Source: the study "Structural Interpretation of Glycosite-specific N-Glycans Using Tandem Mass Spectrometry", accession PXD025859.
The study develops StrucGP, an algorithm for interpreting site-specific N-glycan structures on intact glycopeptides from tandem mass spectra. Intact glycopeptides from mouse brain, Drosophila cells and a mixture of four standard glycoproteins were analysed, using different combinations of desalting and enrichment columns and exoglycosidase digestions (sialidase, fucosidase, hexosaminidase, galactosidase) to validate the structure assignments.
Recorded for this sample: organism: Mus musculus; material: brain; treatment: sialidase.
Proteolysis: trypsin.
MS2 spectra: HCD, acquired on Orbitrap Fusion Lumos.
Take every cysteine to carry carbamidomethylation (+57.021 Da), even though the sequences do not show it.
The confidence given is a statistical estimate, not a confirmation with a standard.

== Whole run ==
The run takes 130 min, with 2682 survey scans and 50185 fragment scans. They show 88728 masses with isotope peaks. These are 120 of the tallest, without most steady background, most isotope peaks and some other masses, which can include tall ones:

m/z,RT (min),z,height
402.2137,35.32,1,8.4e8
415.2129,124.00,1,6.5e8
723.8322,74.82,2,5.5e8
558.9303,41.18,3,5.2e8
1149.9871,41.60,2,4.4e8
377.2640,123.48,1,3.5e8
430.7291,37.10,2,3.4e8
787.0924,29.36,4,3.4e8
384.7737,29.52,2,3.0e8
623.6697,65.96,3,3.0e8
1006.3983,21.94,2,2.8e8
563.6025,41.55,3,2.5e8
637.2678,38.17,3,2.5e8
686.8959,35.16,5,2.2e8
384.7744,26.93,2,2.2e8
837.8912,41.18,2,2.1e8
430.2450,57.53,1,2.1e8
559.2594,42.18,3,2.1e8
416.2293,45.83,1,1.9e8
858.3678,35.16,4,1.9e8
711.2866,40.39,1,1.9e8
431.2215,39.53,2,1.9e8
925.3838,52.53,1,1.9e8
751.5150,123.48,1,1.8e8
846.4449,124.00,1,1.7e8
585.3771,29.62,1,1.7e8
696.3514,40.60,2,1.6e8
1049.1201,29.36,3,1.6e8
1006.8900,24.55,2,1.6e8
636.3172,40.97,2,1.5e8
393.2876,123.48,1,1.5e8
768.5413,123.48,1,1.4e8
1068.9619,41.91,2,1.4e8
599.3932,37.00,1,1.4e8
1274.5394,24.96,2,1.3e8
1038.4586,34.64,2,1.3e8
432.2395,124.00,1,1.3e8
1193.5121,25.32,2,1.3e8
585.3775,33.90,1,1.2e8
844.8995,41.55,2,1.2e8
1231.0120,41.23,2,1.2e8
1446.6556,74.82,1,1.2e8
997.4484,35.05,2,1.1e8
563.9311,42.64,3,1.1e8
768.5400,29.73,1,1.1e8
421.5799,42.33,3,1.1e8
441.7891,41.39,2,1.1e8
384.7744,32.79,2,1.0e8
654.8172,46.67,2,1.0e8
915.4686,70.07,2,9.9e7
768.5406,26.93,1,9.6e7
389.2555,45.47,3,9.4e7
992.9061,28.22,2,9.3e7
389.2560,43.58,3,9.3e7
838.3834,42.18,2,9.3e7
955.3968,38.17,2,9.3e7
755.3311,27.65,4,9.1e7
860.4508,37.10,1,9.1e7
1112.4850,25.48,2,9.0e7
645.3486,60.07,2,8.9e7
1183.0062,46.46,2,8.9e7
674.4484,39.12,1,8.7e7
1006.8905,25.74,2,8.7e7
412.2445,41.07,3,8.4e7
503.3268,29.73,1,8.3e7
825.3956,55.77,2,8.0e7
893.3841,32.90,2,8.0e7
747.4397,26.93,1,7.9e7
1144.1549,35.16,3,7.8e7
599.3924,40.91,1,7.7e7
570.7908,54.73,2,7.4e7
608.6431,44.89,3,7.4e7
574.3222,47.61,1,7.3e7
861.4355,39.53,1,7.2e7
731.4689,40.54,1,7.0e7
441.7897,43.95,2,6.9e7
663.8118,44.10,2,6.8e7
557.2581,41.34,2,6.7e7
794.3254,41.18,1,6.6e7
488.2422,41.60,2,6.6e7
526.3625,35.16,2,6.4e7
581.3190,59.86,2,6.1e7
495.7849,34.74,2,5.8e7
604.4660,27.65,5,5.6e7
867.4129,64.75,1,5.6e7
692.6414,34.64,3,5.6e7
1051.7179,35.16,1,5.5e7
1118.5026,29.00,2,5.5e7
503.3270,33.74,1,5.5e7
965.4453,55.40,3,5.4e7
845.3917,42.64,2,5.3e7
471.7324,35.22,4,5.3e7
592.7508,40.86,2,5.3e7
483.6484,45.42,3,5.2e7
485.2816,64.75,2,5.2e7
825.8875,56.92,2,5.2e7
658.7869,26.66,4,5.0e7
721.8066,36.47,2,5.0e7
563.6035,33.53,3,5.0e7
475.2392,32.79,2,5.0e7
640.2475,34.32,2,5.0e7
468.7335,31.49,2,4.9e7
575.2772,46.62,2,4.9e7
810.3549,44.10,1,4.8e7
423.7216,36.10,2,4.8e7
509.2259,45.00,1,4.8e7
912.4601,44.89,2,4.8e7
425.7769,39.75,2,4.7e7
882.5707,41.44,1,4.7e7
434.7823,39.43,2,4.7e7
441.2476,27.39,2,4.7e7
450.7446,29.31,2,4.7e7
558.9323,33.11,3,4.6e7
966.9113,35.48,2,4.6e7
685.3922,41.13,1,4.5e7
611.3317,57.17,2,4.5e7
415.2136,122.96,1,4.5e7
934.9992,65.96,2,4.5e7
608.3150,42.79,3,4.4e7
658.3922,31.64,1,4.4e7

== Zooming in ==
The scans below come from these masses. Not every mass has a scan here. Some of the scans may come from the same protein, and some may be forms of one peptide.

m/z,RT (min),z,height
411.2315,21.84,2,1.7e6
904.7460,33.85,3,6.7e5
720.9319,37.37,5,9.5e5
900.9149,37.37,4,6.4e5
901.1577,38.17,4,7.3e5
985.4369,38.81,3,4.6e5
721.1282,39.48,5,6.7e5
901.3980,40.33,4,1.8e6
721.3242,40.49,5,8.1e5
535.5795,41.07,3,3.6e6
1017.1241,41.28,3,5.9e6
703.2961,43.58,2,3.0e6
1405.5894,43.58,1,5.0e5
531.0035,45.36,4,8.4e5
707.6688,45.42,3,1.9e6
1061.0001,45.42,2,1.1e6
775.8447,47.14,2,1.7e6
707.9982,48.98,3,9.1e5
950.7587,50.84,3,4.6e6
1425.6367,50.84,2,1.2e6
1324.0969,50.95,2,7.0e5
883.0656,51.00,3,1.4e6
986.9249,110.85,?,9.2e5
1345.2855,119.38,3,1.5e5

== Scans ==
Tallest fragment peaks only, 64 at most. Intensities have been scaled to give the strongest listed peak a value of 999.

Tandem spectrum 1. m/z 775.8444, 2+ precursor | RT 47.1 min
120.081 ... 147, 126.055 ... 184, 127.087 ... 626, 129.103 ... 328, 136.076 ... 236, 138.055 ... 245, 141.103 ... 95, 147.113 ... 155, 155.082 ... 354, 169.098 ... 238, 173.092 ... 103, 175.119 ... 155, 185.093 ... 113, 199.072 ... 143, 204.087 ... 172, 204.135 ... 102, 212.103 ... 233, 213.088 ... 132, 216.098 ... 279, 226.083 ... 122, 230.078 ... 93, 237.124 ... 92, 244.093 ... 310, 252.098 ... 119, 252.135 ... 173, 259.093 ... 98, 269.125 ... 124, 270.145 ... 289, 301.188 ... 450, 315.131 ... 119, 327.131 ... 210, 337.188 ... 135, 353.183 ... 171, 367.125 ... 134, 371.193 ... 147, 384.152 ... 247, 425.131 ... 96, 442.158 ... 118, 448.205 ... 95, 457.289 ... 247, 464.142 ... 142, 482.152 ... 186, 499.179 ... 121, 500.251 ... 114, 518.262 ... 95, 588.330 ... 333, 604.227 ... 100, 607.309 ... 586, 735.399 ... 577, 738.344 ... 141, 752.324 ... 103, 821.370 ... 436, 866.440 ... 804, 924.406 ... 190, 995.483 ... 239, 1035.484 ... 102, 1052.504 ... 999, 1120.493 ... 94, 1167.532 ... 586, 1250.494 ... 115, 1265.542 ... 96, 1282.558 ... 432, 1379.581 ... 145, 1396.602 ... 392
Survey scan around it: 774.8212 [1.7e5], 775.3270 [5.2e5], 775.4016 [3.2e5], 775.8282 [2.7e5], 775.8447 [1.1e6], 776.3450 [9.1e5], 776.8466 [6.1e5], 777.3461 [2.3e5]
Labelled peaks: imm(F) (120.081), a2 (127.087), y1-H2O (129.103), y1 (147.113), b2 (155.082), y2 (204.135), int PN (212.103), int ND (230.078), b3-NH3 (252.098), b3 (269.125), y3 (301.188), int PND (327.131), b4-NH3 (367.125), b4 (384.152), int PNDD (442.158), y4 (457.289), b5-NH3 (482.152), b5 (499.179), y5 (588.330), y6 (735.399), y7 (866.440), y8 (995.483), y9-NH3 (1035.484), y9 (1052.504), y10 (1167.532), b11 (1250.494), y11-NH3 (1265.542), y11 (1282.558), y12-NH3 (1379.581), y12 (1396.602)
Top candidate: GPNDDGEMFMRPGK
Posterior probability: 0.99
Close rivals: none

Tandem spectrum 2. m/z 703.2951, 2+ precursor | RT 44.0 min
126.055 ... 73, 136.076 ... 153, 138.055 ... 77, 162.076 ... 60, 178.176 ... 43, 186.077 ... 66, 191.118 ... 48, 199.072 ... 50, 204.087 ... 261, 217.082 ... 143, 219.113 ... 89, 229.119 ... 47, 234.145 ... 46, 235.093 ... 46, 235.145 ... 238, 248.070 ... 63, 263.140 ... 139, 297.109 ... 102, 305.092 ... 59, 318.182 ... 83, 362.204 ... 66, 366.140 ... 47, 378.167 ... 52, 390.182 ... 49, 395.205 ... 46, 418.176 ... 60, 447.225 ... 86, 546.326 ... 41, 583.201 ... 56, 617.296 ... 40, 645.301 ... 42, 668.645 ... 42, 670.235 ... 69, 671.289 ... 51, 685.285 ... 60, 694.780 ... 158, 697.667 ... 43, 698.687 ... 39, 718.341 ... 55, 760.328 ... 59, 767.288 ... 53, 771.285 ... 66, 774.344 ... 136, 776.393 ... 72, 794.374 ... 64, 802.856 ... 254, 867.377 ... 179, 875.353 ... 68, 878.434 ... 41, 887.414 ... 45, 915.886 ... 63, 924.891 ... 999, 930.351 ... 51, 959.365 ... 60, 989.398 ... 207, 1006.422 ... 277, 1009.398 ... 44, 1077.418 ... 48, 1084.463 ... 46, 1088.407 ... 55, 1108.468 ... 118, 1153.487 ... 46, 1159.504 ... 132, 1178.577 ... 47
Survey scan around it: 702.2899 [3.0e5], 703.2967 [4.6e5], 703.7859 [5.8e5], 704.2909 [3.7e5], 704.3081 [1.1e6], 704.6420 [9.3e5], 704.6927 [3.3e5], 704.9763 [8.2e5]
Labelled peaks: a2 (191.118), y2-H2O (217.082), b2 (219.113), y2 (235.093), b3 (318.182), b4 (447.225), y5 (583.201), b6-H2O (617.296), y6 (670.235), precursor-NH3^2 (694.780), b7-H2O (718.341), y7 (771.285), y9 (959.365), b10 (1084.463), y10 (1088.407), b11-H2O (1153.487)
Top candidate: AFVESTTSCTSES
Posterior probability: 0.99
Close rivals: none

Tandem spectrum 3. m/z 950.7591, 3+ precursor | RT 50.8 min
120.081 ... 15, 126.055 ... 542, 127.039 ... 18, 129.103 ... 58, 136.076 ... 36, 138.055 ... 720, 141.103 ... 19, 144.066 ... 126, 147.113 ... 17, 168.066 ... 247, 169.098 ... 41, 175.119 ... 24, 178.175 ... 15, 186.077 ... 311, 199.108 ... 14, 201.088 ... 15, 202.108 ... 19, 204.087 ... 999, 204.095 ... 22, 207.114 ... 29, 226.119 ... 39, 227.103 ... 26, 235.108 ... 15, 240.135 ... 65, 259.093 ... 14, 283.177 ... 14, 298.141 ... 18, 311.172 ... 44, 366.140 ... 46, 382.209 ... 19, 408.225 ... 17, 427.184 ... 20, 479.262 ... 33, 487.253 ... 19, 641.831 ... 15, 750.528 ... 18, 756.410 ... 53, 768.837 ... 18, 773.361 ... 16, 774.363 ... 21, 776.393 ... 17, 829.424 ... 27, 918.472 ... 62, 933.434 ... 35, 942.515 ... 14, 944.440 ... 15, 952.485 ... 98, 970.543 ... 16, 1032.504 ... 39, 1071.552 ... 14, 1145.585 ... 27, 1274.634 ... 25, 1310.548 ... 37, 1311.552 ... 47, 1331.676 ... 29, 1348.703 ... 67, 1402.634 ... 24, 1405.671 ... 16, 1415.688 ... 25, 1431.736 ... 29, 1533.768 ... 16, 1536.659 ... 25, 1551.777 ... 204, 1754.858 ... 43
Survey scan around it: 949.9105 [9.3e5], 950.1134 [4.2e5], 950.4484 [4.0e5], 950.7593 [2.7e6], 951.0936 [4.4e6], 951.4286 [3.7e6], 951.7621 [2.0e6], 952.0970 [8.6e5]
Labelled peaks: y1-H2O (129.103), imm(Y) (136.076), oxonium HexNAc fragment (138.055), oxonium HexNAc fragment (144.066), y1 (147.113), oxonium HexNAc-2H2O (168.066), oxonium HexNAc-H2O (186.077), oxonium HexNAc (204.087), oxonium HexHexNAc (366.140), int HVIE (479.262), y6 (756.410), Y1^2 (776.393), b7 (829.424), b8 (942.515), y8 (970.543), b9 (1071.552), Y0 (1348.703), Y1 (1551.777), Y2 (1754.858)
Top candidate: TN[+1501.5553]YTLHVIEMK
Posterior probability: 0.90
Close rivals: none

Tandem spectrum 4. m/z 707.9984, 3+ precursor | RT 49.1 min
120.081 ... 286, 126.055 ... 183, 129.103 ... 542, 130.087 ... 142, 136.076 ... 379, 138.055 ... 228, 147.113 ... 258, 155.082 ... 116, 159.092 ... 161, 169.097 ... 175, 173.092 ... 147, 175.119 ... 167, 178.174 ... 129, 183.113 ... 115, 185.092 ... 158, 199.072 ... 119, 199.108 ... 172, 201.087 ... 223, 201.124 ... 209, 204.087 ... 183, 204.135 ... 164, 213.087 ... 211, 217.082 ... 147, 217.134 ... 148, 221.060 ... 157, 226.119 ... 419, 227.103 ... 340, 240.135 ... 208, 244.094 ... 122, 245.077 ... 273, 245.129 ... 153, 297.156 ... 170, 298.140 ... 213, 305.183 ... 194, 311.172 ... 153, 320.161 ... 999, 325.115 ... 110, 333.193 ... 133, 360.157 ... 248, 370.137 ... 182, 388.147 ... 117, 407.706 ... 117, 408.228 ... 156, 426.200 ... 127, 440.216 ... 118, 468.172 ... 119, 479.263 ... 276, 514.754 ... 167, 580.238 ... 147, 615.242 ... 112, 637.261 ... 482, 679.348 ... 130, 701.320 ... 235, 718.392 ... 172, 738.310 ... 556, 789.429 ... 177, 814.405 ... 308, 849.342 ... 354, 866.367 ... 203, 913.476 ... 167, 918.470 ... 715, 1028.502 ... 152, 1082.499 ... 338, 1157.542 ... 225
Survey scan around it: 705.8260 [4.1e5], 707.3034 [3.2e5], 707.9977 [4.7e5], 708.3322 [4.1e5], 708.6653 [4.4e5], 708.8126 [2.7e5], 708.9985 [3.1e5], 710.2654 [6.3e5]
Labelled peaks: -
Top candidate: unassigned

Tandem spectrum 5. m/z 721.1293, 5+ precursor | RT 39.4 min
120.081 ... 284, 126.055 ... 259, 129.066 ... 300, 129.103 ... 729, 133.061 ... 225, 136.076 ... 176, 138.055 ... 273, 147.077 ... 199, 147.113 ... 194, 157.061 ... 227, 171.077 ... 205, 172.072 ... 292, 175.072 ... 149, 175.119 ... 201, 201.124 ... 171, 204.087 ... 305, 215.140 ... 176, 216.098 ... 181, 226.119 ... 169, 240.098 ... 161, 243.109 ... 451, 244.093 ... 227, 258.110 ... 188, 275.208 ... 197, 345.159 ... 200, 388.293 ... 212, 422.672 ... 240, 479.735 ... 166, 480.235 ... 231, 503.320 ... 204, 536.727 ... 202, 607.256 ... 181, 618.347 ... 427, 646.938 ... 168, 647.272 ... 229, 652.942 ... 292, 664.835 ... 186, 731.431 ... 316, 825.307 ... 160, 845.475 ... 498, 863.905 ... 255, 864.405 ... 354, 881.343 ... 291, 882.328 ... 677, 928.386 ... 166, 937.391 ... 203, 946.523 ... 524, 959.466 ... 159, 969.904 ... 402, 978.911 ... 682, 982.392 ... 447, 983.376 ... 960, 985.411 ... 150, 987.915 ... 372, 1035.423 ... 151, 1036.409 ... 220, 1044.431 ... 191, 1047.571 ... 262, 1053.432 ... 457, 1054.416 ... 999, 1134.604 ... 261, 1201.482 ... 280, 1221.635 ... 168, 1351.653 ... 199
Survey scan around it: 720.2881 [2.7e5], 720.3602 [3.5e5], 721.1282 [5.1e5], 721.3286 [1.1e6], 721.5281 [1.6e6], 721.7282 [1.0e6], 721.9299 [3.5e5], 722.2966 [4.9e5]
Labelled peaks: y1-H2O (129.103), y1 (147.113), int SAG (216.098), b2-H2O (240.098), b2 (258.110), y2 (275.208), y3 (388.293), b7-H2O^2 (422.672), y4 (503.320), b9-H2O^2 (536.727), y5 (618.347), y6 (731.431), y7 (845.475), b17-H2O^2 (928.386), b17^2 (937.391), y8 (946.523), b18-H2O^2 (978.911), b18^2 (987.915), b19-H2O^2 (1044.431), y9 (1047.571), b19^2 (1053.432), y10 (1134.604), y11 (1221.635)
Top candidate: EQHQHSDLDSNQ[+0.9840]THSAGTMTSSSSTTNIDDLKK
Posterior probability: 0.30
Close rivals: EQHQ[+0.9840]HSDLDSNQTHSAGTMTSSSSTTNIDDLKK, 0.30; EQHQHSDLDSN[+0.9840]QTHSAGTMTSSSSTTNIDDLKK, 0.20
The site of the modification is ambiguous.

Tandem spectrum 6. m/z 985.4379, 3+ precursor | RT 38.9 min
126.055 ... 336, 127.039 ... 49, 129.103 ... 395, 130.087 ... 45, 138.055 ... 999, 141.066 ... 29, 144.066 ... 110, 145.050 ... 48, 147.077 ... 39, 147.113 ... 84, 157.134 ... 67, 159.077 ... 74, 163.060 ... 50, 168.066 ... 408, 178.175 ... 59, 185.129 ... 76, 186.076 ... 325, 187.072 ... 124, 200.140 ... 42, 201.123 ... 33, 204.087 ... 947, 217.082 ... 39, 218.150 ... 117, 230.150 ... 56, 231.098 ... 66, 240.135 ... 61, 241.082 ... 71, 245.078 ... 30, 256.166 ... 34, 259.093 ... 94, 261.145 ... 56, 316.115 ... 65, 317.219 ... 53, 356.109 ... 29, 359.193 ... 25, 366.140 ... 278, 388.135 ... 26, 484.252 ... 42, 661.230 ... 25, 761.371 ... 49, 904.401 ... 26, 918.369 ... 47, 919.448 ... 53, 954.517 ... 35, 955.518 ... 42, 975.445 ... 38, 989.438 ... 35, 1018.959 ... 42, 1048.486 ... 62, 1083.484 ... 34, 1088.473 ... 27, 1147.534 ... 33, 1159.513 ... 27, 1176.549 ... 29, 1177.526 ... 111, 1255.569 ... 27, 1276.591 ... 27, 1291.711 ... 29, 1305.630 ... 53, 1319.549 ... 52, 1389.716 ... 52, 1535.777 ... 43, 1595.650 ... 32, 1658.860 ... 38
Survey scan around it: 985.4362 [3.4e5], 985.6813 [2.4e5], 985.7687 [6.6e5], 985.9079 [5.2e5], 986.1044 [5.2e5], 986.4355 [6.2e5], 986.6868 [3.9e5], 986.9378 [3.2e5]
Labelled peaks: y1-H2O (129.103), y1-NH3 (130.087), y1 (147.113), b2 (230.150), b3 (359.193), b10 (1048.486), b12 (1276.591)
Top candidate: KTEDSASEVTVEDS[+79.9663]GESLEDLM[+15.9949]ARMK isolated at M+1
Posterior probability: 0.20
Close rivals: KTEDSASEVTVEDSGES[+79.9663]LEDLMARM[+15.9949]K isolated at M+1, 0.15; ESSTSQRYGSGSGESSGFSQGGSGQGRSSR, 0.10; KTEDSASEVTVEDS[+79.9663]GESLEDLMARM[+15.9949]K isolated at M+1, 0.10

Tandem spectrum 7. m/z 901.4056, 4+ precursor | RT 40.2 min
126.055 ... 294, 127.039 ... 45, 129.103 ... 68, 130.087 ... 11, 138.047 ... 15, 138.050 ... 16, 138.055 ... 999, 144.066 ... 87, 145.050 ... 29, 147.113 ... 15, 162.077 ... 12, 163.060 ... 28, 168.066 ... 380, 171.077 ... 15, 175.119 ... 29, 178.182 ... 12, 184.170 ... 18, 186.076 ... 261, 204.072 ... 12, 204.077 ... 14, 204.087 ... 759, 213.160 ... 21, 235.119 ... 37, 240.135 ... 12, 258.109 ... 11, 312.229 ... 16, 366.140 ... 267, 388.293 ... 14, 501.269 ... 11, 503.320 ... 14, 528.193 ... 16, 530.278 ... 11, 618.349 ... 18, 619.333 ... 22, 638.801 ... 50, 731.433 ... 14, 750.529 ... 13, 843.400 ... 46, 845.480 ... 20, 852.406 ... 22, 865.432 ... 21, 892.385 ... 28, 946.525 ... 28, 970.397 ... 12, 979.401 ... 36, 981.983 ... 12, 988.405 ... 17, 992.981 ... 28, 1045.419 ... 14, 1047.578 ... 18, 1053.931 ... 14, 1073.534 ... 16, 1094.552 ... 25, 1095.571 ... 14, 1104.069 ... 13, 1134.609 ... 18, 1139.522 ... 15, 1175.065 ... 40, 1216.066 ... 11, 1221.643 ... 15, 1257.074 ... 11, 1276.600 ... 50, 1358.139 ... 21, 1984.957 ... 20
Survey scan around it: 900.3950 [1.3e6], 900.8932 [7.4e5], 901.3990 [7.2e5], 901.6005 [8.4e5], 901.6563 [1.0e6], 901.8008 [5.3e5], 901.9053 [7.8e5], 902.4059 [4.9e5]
Labelled peaks: y1-H2O (129.103), y1-NH3 (130.087), y1 (147.113), b2 (258.109), y3 (388.293), y4 (503.320), y5 (618.349), y6 (731.433), y7 (845.480), y8 (946.525), b18-H2O^2 (979.401), b18^2 (988.405), b19-NH3^2 (1045.419), y9 (1047.578), b19^2 (1053.931), y10 (1134.609), y11 (1221.643), y24^2 (1257.074)
Top candidate: EQHQHSDLDSN[+0.9840]Q[+0.9840]THSAGTMTSSSSTTNIDDLKK
Posterior probability: 0.50
Close rivals: EQHQ[+0.9840]HSDLDSNQ[+0.9840]THSAGTMTSSSSTTNIDDLKK, 0.15; EQHQ[+0.9840]HSDLDSN[+0.9840]QTHSAGTMTSSSSTTNIDDLKK, 0.10
The site of the modification is ambiguous.

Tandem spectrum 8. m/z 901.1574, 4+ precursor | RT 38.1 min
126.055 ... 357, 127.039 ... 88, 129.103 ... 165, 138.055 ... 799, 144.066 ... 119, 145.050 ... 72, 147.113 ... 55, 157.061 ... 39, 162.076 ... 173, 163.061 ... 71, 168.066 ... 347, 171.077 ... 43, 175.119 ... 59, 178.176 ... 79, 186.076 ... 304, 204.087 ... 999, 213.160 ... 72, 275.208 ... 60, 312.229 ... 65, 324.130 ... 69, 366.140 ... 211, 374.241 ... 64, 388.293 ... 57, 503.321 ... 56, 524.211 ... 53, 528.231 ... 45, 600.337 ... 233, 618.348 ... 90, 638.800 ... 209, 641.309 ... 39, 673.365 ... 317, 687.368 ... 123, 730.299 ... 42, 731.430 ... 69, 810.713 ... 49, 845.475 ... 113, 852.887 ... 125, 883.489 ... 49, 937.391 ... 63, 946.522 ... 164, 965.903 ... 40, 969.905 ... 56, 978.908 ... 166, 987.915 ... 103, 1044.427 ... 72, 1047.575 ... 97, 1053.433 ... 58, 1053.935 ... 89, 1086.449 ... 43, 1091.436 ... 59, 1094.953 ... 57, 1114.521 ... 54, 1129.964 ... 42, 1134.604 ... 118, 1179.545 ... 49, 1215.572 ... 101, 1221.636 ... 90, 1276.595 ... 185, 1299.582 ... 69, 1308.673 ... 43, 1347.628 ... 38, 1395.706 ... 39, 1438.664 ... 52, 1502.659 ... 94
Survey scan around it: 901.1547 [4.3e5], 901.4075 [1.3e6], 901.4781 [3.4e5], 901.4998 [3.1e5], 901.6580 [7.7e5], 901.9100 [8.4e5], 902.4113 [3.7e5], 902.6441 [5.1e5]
Labelled peaks: y1-H2O (129.103), y1 (147.113), y2 (275.208), b6-NH3^2 (366.140), y3 (388.293), y4 (503.321), b4 (524.211), y5-H2O (600.337), y5 (618.348), y6 (731.430), y7 (845.475), b17^2 (937.391), y8 (946.522), b18-H2O^2 (978.908), b18^2 (987.915), b19-H2O^2 (1044.427), y9 (1047.575), b19^2 (1053.433), b19^2 iso1 (1053.935), b9 (1091.436), b20-H2O^2 (1094.953), y10 (1134.604), y11 (1221.636), y12 (1308.673), y13 (1395.706)
Top candidate: EQ[+0.9840]HQHSDLDSNQTHSAGTMTSSSSTTNIDDLKK
Posterior probability: 0.50
Close rivals: EQHQ[+0.9840]HSDLDSNQTHSAGTMTSSSSTTNIDDLKK, 0.45
The site of the modification is ambiguous.

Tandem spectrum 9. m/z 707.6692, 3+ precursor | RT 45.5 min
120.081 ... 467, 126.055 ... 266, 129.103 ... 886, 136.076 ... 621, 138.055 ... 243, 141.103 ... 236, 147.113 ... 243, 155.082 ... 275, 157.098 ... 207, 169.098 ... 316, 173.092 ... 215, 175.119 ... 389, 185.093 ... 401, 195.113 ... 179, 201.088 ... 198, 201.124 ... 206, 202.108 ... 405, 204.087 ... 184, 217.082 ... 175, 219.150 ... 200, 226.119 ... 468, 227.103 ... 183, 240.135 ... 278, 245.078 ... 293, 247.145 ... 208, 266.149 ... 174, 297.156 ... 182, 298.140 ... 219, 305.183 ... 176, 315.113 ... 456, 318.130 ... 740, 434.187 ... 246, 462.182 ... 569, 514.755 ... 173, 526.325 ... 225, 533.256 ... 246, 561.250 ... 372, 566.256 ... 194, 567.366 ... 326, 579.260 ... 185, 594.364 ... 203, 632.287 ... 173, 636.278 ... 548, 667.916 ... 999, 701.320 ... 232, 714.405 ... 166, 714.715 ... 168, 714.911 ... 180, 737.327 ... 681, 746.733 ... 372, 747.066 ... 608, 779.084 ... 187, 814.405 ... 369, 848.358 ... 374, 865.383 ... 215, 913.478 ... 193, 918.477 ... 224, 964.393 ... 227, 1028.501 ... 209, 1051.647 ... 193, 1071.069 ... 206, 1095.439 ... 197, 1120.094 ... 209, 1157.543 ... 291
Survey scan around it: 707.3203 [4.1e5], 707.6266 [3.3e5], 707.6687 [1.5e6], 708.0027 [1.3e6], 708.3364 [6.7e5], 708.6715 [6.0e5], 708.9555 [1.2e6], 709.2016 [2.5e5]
Labelled peaks: imm(F) (120.081), y1-H2O (129.103), y1 (147.113), y3 (305.183), b9^2 (514.755), y6-H2O (561.250), y6 (579.260), y7 (636.278), b6 (701.320), y8 (737.327), b7 (814.405), y9-NH3 (848.358), y9 (865.383), b8 (913.478), b9 (1028.501), b10 (1157.543)
Top candidate: KHGCAFLVDEVQTGGGCTGK
Posterior probability: 0.99
Close rivals: none

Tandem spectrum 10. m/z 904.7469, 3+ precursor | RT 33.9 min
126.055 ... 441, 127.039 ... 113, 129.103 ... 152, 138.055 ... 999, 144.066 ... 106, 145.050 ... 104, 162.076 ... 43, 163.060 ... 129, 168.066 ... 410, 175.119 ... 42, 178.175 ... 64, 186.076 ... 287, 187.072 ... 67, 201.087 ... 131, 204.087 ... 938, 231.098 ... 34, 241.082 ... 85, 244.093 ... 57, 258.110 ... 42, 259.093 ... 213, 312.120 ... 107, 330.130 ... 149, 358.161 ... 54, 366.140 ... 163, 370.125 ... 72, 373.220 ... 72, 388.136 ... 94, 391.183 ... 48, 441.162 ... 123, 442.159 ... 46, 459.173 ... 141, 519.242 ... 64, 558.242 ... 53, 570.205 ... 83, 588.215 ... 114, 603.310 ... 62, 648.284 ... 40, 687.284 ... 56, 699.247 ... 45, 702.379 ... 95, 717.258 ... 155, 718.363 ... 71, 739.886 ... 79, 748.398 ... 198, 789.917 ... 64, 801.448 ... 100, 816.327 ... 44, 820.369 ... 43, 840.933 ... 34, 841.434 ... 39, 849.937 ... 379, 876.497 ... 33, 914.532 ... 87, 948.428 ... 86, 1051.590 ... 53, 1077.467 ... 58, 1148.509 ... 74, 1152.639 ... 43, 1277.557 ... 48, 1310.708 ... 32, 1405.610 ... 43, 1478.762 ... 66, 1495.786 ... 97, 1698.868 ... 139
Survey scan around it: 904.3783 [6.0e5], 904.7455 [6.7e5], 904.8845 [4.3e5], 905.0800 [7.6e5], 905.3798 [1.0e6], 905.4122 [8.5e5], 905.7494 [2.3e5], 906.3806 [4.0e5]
Labelled peaks: oxonium HexNAc fragment (138.055), oxonium HexNAc fragment (144.066), oxonium HexNAc-2H2O (168.066), y1 (175.119), oxonium HexNAc-H2O (186.076), oxonium HexNAc (204.087), int TE (231.098), oxonium HexHexNAc (366.140), y3 (373.220), y5 (603.310), y6 (702.379), Y0^2 (748.398), y7 (801.448), Y1^2 (849.937), y8 (914.532), y9 (1051.590), y10 (1152.639), y12 (1310.708), Y0 (1495.786), Y1 (1698.868)
Top candidate: AN[+1216.4229]GTTHLVVTEPTR
Posterior probability: 0.90
Close rivals: none

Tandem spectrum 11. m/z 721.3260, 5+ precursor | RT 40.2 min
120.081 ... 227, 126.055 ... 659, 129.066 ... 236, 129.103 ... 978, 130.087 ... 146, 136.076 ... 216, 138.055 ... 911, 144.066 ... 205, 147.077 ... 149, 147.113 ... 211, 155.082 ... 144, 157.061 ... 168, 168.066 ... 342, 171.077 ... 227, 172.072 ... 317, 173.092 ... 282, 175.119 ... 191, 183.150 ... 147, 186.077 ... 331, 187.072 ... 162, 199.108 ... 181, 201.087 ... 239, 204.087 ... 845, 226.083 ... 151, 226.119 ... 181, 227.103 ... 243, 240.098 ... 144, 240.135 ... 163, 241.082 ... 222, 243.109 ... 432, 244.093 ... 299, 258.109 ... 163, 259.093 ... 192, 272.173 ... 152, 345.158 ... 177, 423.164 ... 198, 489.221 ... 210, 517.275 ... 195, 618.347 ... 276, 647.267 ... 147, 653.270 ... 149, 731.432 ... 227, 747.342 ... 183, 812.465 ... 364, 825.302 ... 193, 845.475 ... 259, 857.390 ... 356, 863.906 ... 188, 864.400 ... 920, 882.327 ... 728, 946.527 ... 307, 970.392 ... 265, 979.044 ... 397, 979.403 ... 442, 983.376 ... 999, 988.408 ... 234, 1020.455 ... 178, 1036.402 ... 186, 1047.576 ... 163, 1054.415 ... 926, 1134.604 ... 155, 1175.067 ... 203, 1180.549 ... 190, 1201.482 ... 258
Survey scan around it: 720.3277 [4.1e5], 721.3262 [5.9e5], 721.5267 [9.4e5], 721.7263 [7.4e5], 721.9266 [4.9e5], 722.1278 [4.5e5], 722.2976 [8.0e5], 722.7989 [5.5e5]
Labelled peaks: y1-H2O (129.103), y1-NH3 (130.087), y1 (147.113), b2-H2O (240.098), b2-NH3 (241.082), b2 (258.109), b7-H2O^2 (423.164), y5 (618.347), y6 (731.432), y7 (845.475), y8 (946.527), b18-H2O^2 (979.403), b18^2 (988.408), y9 (1047.576), y10 (1134.604)
Top candidate: EQHQ[+0.9840]HSDLDSNQ[+0.9840]THSAGTMTSSSSTTNIDDLKK
Posterior probability: 0.25
Close rivals: EQHQHSDLDSN[+0.9840]Q[+0.9840]THSAGTMTSSSSTTNIDDLKK, 0.20; EQHQ[+0.9840]HSDLDSN[+0.9840]QTHSAGTMTSSSSTTNIDDLKK, 0.15; EQHQHSDLDSN[+0.9840]QTHSAGTMTSSSSTTNIDDLKK isolated at M+1, 0.05

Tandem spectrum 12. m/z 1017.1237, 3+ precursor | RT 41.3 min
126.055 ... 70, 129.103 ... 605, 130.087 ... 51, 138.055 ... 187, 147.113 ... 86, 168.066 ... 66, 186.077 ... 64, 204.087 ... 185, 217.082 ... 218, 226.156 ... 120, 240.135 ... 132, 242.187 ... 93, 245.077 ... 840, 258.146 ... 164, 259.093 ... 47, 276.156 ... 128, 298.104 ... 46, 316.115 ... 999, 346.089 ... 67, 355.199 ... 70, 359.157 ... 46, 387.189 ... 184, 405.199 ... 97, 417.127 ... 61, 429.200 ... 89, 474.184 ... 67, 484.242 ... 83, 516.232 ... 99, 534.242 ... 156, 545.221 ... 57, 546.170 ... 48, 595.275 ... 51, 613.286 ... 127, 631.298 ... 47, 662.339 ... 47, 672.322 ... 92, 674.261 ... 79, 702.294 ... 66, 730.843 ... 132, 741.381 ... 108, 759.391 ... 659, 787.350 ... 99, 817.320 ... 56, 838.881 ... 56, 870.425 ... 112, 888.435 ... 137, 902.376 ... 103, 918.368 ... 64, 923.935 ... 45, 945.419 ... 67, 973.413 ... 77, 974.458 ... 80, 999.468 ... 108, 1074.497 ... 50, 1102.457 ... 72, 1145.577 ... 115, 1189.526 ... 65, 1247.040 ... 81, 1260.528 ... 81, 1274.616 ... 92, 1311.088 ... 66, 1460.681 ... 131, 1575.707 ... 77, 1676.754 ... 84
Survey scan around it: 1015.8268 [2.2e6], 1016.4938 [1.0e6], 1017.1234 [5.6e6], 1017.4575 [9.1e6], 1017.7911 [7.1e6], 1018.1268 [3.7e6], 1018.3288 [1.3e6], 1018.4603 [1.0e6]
Labelled peaks: y1-H2O (129.103), y1-NH3 (130.087), y1 (147.113), y2-H2O (258.146), y2 (276.156), y3-H2O (387.189), y3 (405.199), y4-H2O (516.232), y4 (534.242), y13-NH3 (1575.707)
Top candidate: MQNTDDEERPQLSDDERQQLSEEEK
Posterior probability: 0.10
Close rivals: SEGAYLGNYFTYYSIREESEEREEK, 0.10
More than one sequence is compatible with the scan.

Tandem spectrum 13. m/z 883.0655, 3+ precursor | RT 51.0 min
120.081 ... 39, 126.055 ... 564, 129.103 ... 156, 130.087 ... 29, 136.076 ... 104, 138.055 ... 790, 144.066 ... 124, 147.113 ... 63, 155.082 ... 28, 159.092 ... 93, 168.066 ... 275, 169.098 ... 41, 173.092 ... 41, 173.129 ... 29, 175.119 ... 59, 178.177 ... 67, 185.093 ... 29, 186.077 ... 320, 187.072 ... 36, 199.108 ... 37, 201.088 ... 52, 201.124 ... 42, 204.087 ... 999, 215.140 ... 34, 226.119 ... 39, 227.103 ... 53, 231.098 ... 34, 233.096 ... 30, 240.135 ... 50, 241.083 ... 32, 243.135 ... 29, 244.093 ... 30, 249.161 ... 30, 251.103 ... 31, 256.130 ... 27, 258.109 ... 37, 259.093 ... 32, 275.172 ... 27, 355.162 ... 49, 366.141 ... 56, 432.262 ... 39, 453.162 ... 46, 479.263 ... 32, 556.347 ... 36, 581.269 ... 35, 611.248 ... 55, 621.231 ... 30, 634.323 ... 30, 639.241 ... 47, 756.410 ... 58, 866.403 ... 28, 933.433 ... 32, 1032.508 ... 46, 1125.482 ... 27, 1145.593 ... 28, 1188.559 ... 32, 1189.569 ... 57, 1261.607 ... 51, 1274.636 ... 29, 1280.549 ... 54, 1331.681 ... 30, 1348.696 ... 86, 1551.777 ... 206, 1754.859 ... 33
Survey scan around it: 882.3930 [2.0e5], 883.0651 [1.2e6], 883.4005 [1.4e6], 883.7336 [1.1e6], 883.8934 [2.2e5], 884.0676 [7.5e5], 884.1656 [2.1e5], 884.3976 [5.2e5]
Labelled peaks: y1-H2O (129.103), y1-NH3 (130.087), imm(Y) (136.076), oxonium HexNAc fragment (138.055), oxonium HexNAc fragment (144.066), y1 (147.113), oxonium HexNAc-2H2O (168.066), oxonium HexNAc-H2O (186.077), oxonium HexNAc (204.087), int TL (215.140), int IE (243.135), oxonium HexHexNAc (366.141), int HVIE (479.263), y6 (756.410), Y0 (1348.696), Y1 (1551.777), Y2 (1754.859)
Top candidate: TN[+1298.4760]YTLHVIEMK
Posterior probability: 0.90
Close rivals: none

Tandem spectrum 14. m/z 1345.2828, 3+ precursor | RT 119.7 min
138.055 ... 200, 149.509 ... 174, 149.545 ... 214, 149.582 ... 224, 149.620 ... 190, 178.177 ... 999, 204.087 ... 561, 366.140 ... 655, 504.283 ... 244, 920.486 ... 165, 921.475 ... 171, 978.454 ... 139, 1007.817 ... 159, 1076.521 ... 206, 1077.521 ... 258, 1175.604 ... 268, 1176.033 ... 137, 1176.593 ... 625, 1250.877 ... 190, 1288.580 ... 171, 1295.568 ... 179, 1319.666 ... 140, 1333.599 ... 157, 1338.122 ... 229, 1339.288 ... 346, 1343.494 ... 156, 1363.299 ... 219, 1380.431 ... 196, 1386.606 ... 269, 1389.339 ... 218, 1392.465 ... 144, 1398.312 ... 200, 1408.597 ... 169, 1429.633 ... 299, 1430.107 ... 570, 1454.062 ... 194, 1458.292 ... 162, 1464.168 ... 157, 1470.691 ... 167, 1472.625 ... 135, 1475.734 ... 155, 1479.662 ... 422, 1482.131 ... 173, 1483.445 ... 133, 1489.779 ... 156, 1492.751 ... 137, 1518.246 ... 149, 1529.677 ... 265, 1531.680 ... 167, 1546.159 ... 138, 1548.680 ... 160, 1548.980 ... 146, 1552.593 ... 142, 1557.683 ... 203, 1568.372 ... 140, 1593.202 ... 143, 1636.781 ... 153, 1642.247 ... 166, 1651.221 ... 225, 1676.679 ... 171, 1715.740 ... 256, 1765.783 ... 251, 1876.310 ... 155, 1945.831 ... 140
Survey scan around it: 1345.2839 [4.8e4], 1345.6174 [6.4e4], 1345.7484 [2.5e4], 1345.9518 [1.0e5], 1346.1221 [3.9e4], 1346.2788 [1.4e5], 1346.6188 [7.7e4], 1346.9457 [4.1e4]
Labelled peaks: -
Top candidate: none found

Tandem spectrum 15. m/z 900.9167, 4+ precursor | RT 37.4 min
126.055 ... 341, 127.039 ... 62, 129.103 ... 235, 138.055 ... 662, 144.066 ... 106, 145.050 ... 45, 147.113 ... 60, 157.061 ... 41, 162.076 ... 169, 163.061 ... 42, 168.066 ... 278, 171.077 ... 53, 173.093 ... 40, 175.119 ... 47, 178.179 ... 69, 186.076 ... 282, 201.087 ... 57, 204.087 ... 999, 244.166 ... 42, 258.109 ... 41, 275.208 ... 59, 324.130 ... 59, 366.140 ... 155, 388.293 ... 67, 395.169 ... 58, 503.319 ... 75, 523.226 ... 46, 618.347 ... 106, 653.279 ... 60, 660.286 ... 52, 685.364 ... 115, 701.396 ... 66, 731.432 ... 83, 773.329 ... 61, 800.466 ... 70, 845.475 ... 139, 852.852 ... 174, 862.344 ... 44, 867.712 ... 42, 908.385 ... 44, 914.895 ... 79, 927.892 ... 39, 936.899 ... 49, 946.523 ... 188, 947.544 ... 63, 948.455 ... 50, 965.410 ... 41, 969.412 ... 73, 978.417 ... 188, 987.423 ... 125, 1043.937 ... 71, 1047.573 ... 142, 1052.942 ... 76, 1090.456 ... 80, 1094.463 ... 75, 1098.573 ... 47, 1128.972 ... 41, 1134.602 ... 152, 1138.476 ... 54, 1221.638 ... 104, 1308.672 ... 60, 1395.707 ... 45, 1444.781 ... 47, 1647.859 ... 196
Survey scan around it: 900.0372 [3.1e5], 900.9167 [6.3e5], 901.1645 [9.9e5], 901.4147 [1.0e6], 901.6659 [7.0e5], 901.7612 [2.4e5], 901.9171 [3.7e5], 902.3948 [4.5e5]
Labelled peaks: y1-H2O (129.103), y1 (147.113), b2 (258.109), y2 (275.208), y3 (388.293), b3 (395.169), y4 (503.319), b4 (523.226), y5 (618.347), b5 (660.286), y6 (731.432), y7 (845.475), b7 (862.344), b16^2 (908.385), b17-H2O^2 (927.892), b17^2 (936.899), y8 (946.523), b18-H2O^2 (978.417), b18^2 (987.423), b19-H2O^2 (1043.937), y9 (1047.573), b19^2 (1052.942), b9 (1090.456), b20-H2O^2 (1094.463), y10 (1134.602), b21-NH3^2 (1138.476), y11 (1221.638), y12 (1308.672), y13 (1395.707)
Top candidate: EQHQHSDLDSNQTHSAGTMTSSSSTTNIDDLKK
Posterior probability: 0.99
Close rivals: none

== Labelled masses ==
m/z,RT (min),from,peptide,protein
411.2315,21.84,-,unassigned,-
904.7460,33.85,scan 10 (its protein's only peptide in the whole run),AN[+1216.4229]GTTHLVVTEPTR,Cntn3 (rests on one peptide)
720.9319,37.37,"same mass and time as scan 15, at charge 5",EQHQHSDLDSNQTHSAGTMTSSSSTTNIDDLKK,Ckap5
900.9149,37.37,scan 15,EQHQHSDLDSNQTHSAGTMTSSSSTTNIDDLKK,Ckap5
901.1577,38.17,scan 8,EQ[+0.9840]HQHSDLDSNQTHSAGTMTSSSSTTNIDDLKK (site uncertain),Ckap5
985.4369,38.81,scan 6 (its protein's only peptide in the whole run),KTEDSASEVTVEDS[+79.9663]GESLEDLM[+15.9949]ARMK isolated at M+1 (only a guess),"Uba5, if the peptide is right (rests on one peptide)"
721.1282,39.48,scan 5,EQHQHSDLDSNQ[+0.9840]THSAGTMTSSSSTTNIDDLKK (only a guess),"Ckap5, if the peptide is right"
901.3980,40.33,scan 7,EQHQHSDLDSN[+0.9840]Q[+0.9840]THSAGTMTSSSSTTNIDDLKK (uncertain),"Ckap5, if the peptide is right"
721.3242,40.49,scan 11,EQHQ[+0.9840]HSDLDSNQ[+0.9840]THSAGTMTSSSSTTNIDDLKK (only a guess),"Ckap5, if the peptide is right"
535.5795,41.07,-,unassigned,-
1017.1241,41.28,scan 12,MQNTDDEERPQLSDDERQQLSEEEK (only a guess),-
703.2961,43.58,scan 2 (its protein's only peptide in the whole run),AFVESTTSCTSES,Rgs17 (rests on one peptide)
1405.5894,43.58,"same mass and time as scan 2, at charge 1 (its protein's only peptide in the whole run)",AFVESTTSCTSES,Rgs17 (rests on one peptide)
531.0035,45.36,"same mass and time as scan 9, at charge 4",KHGCAFLVDEVQTGGGCTGK,Abat
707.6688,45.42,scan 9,KHGCAFLVDEVQTGGGCTGK,Abat
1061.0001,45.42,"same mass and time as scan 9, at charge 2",KHGCAFLVDEVQTGGGCTGK,Abat
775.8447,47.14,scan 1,GPNDDGEMFMRPGK,Cyc1
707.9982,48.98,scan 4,unassigned,-
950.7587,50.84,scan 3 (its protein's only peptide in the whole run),TN[+1501.5553]YTLHVIEMK,Gria1 (rests on one peptide)
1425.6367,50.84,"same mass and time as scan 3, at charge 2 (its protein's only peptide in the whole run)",TN[+1501.5553]YTLHVIEMK,Gria1 (rests on one peptide)
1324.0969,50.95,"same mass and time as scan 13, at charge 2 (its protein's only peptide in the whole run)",TN[+1298.4760]YTLHVIEMK,Gria1 (rests on one peptide)
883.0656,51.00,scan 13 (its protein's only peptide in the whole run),TN[+1298.4760]YTLHVIEMK,Gria1 (rests on one peptide)
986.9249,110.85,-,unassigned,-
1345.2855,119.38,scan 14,unassigned,-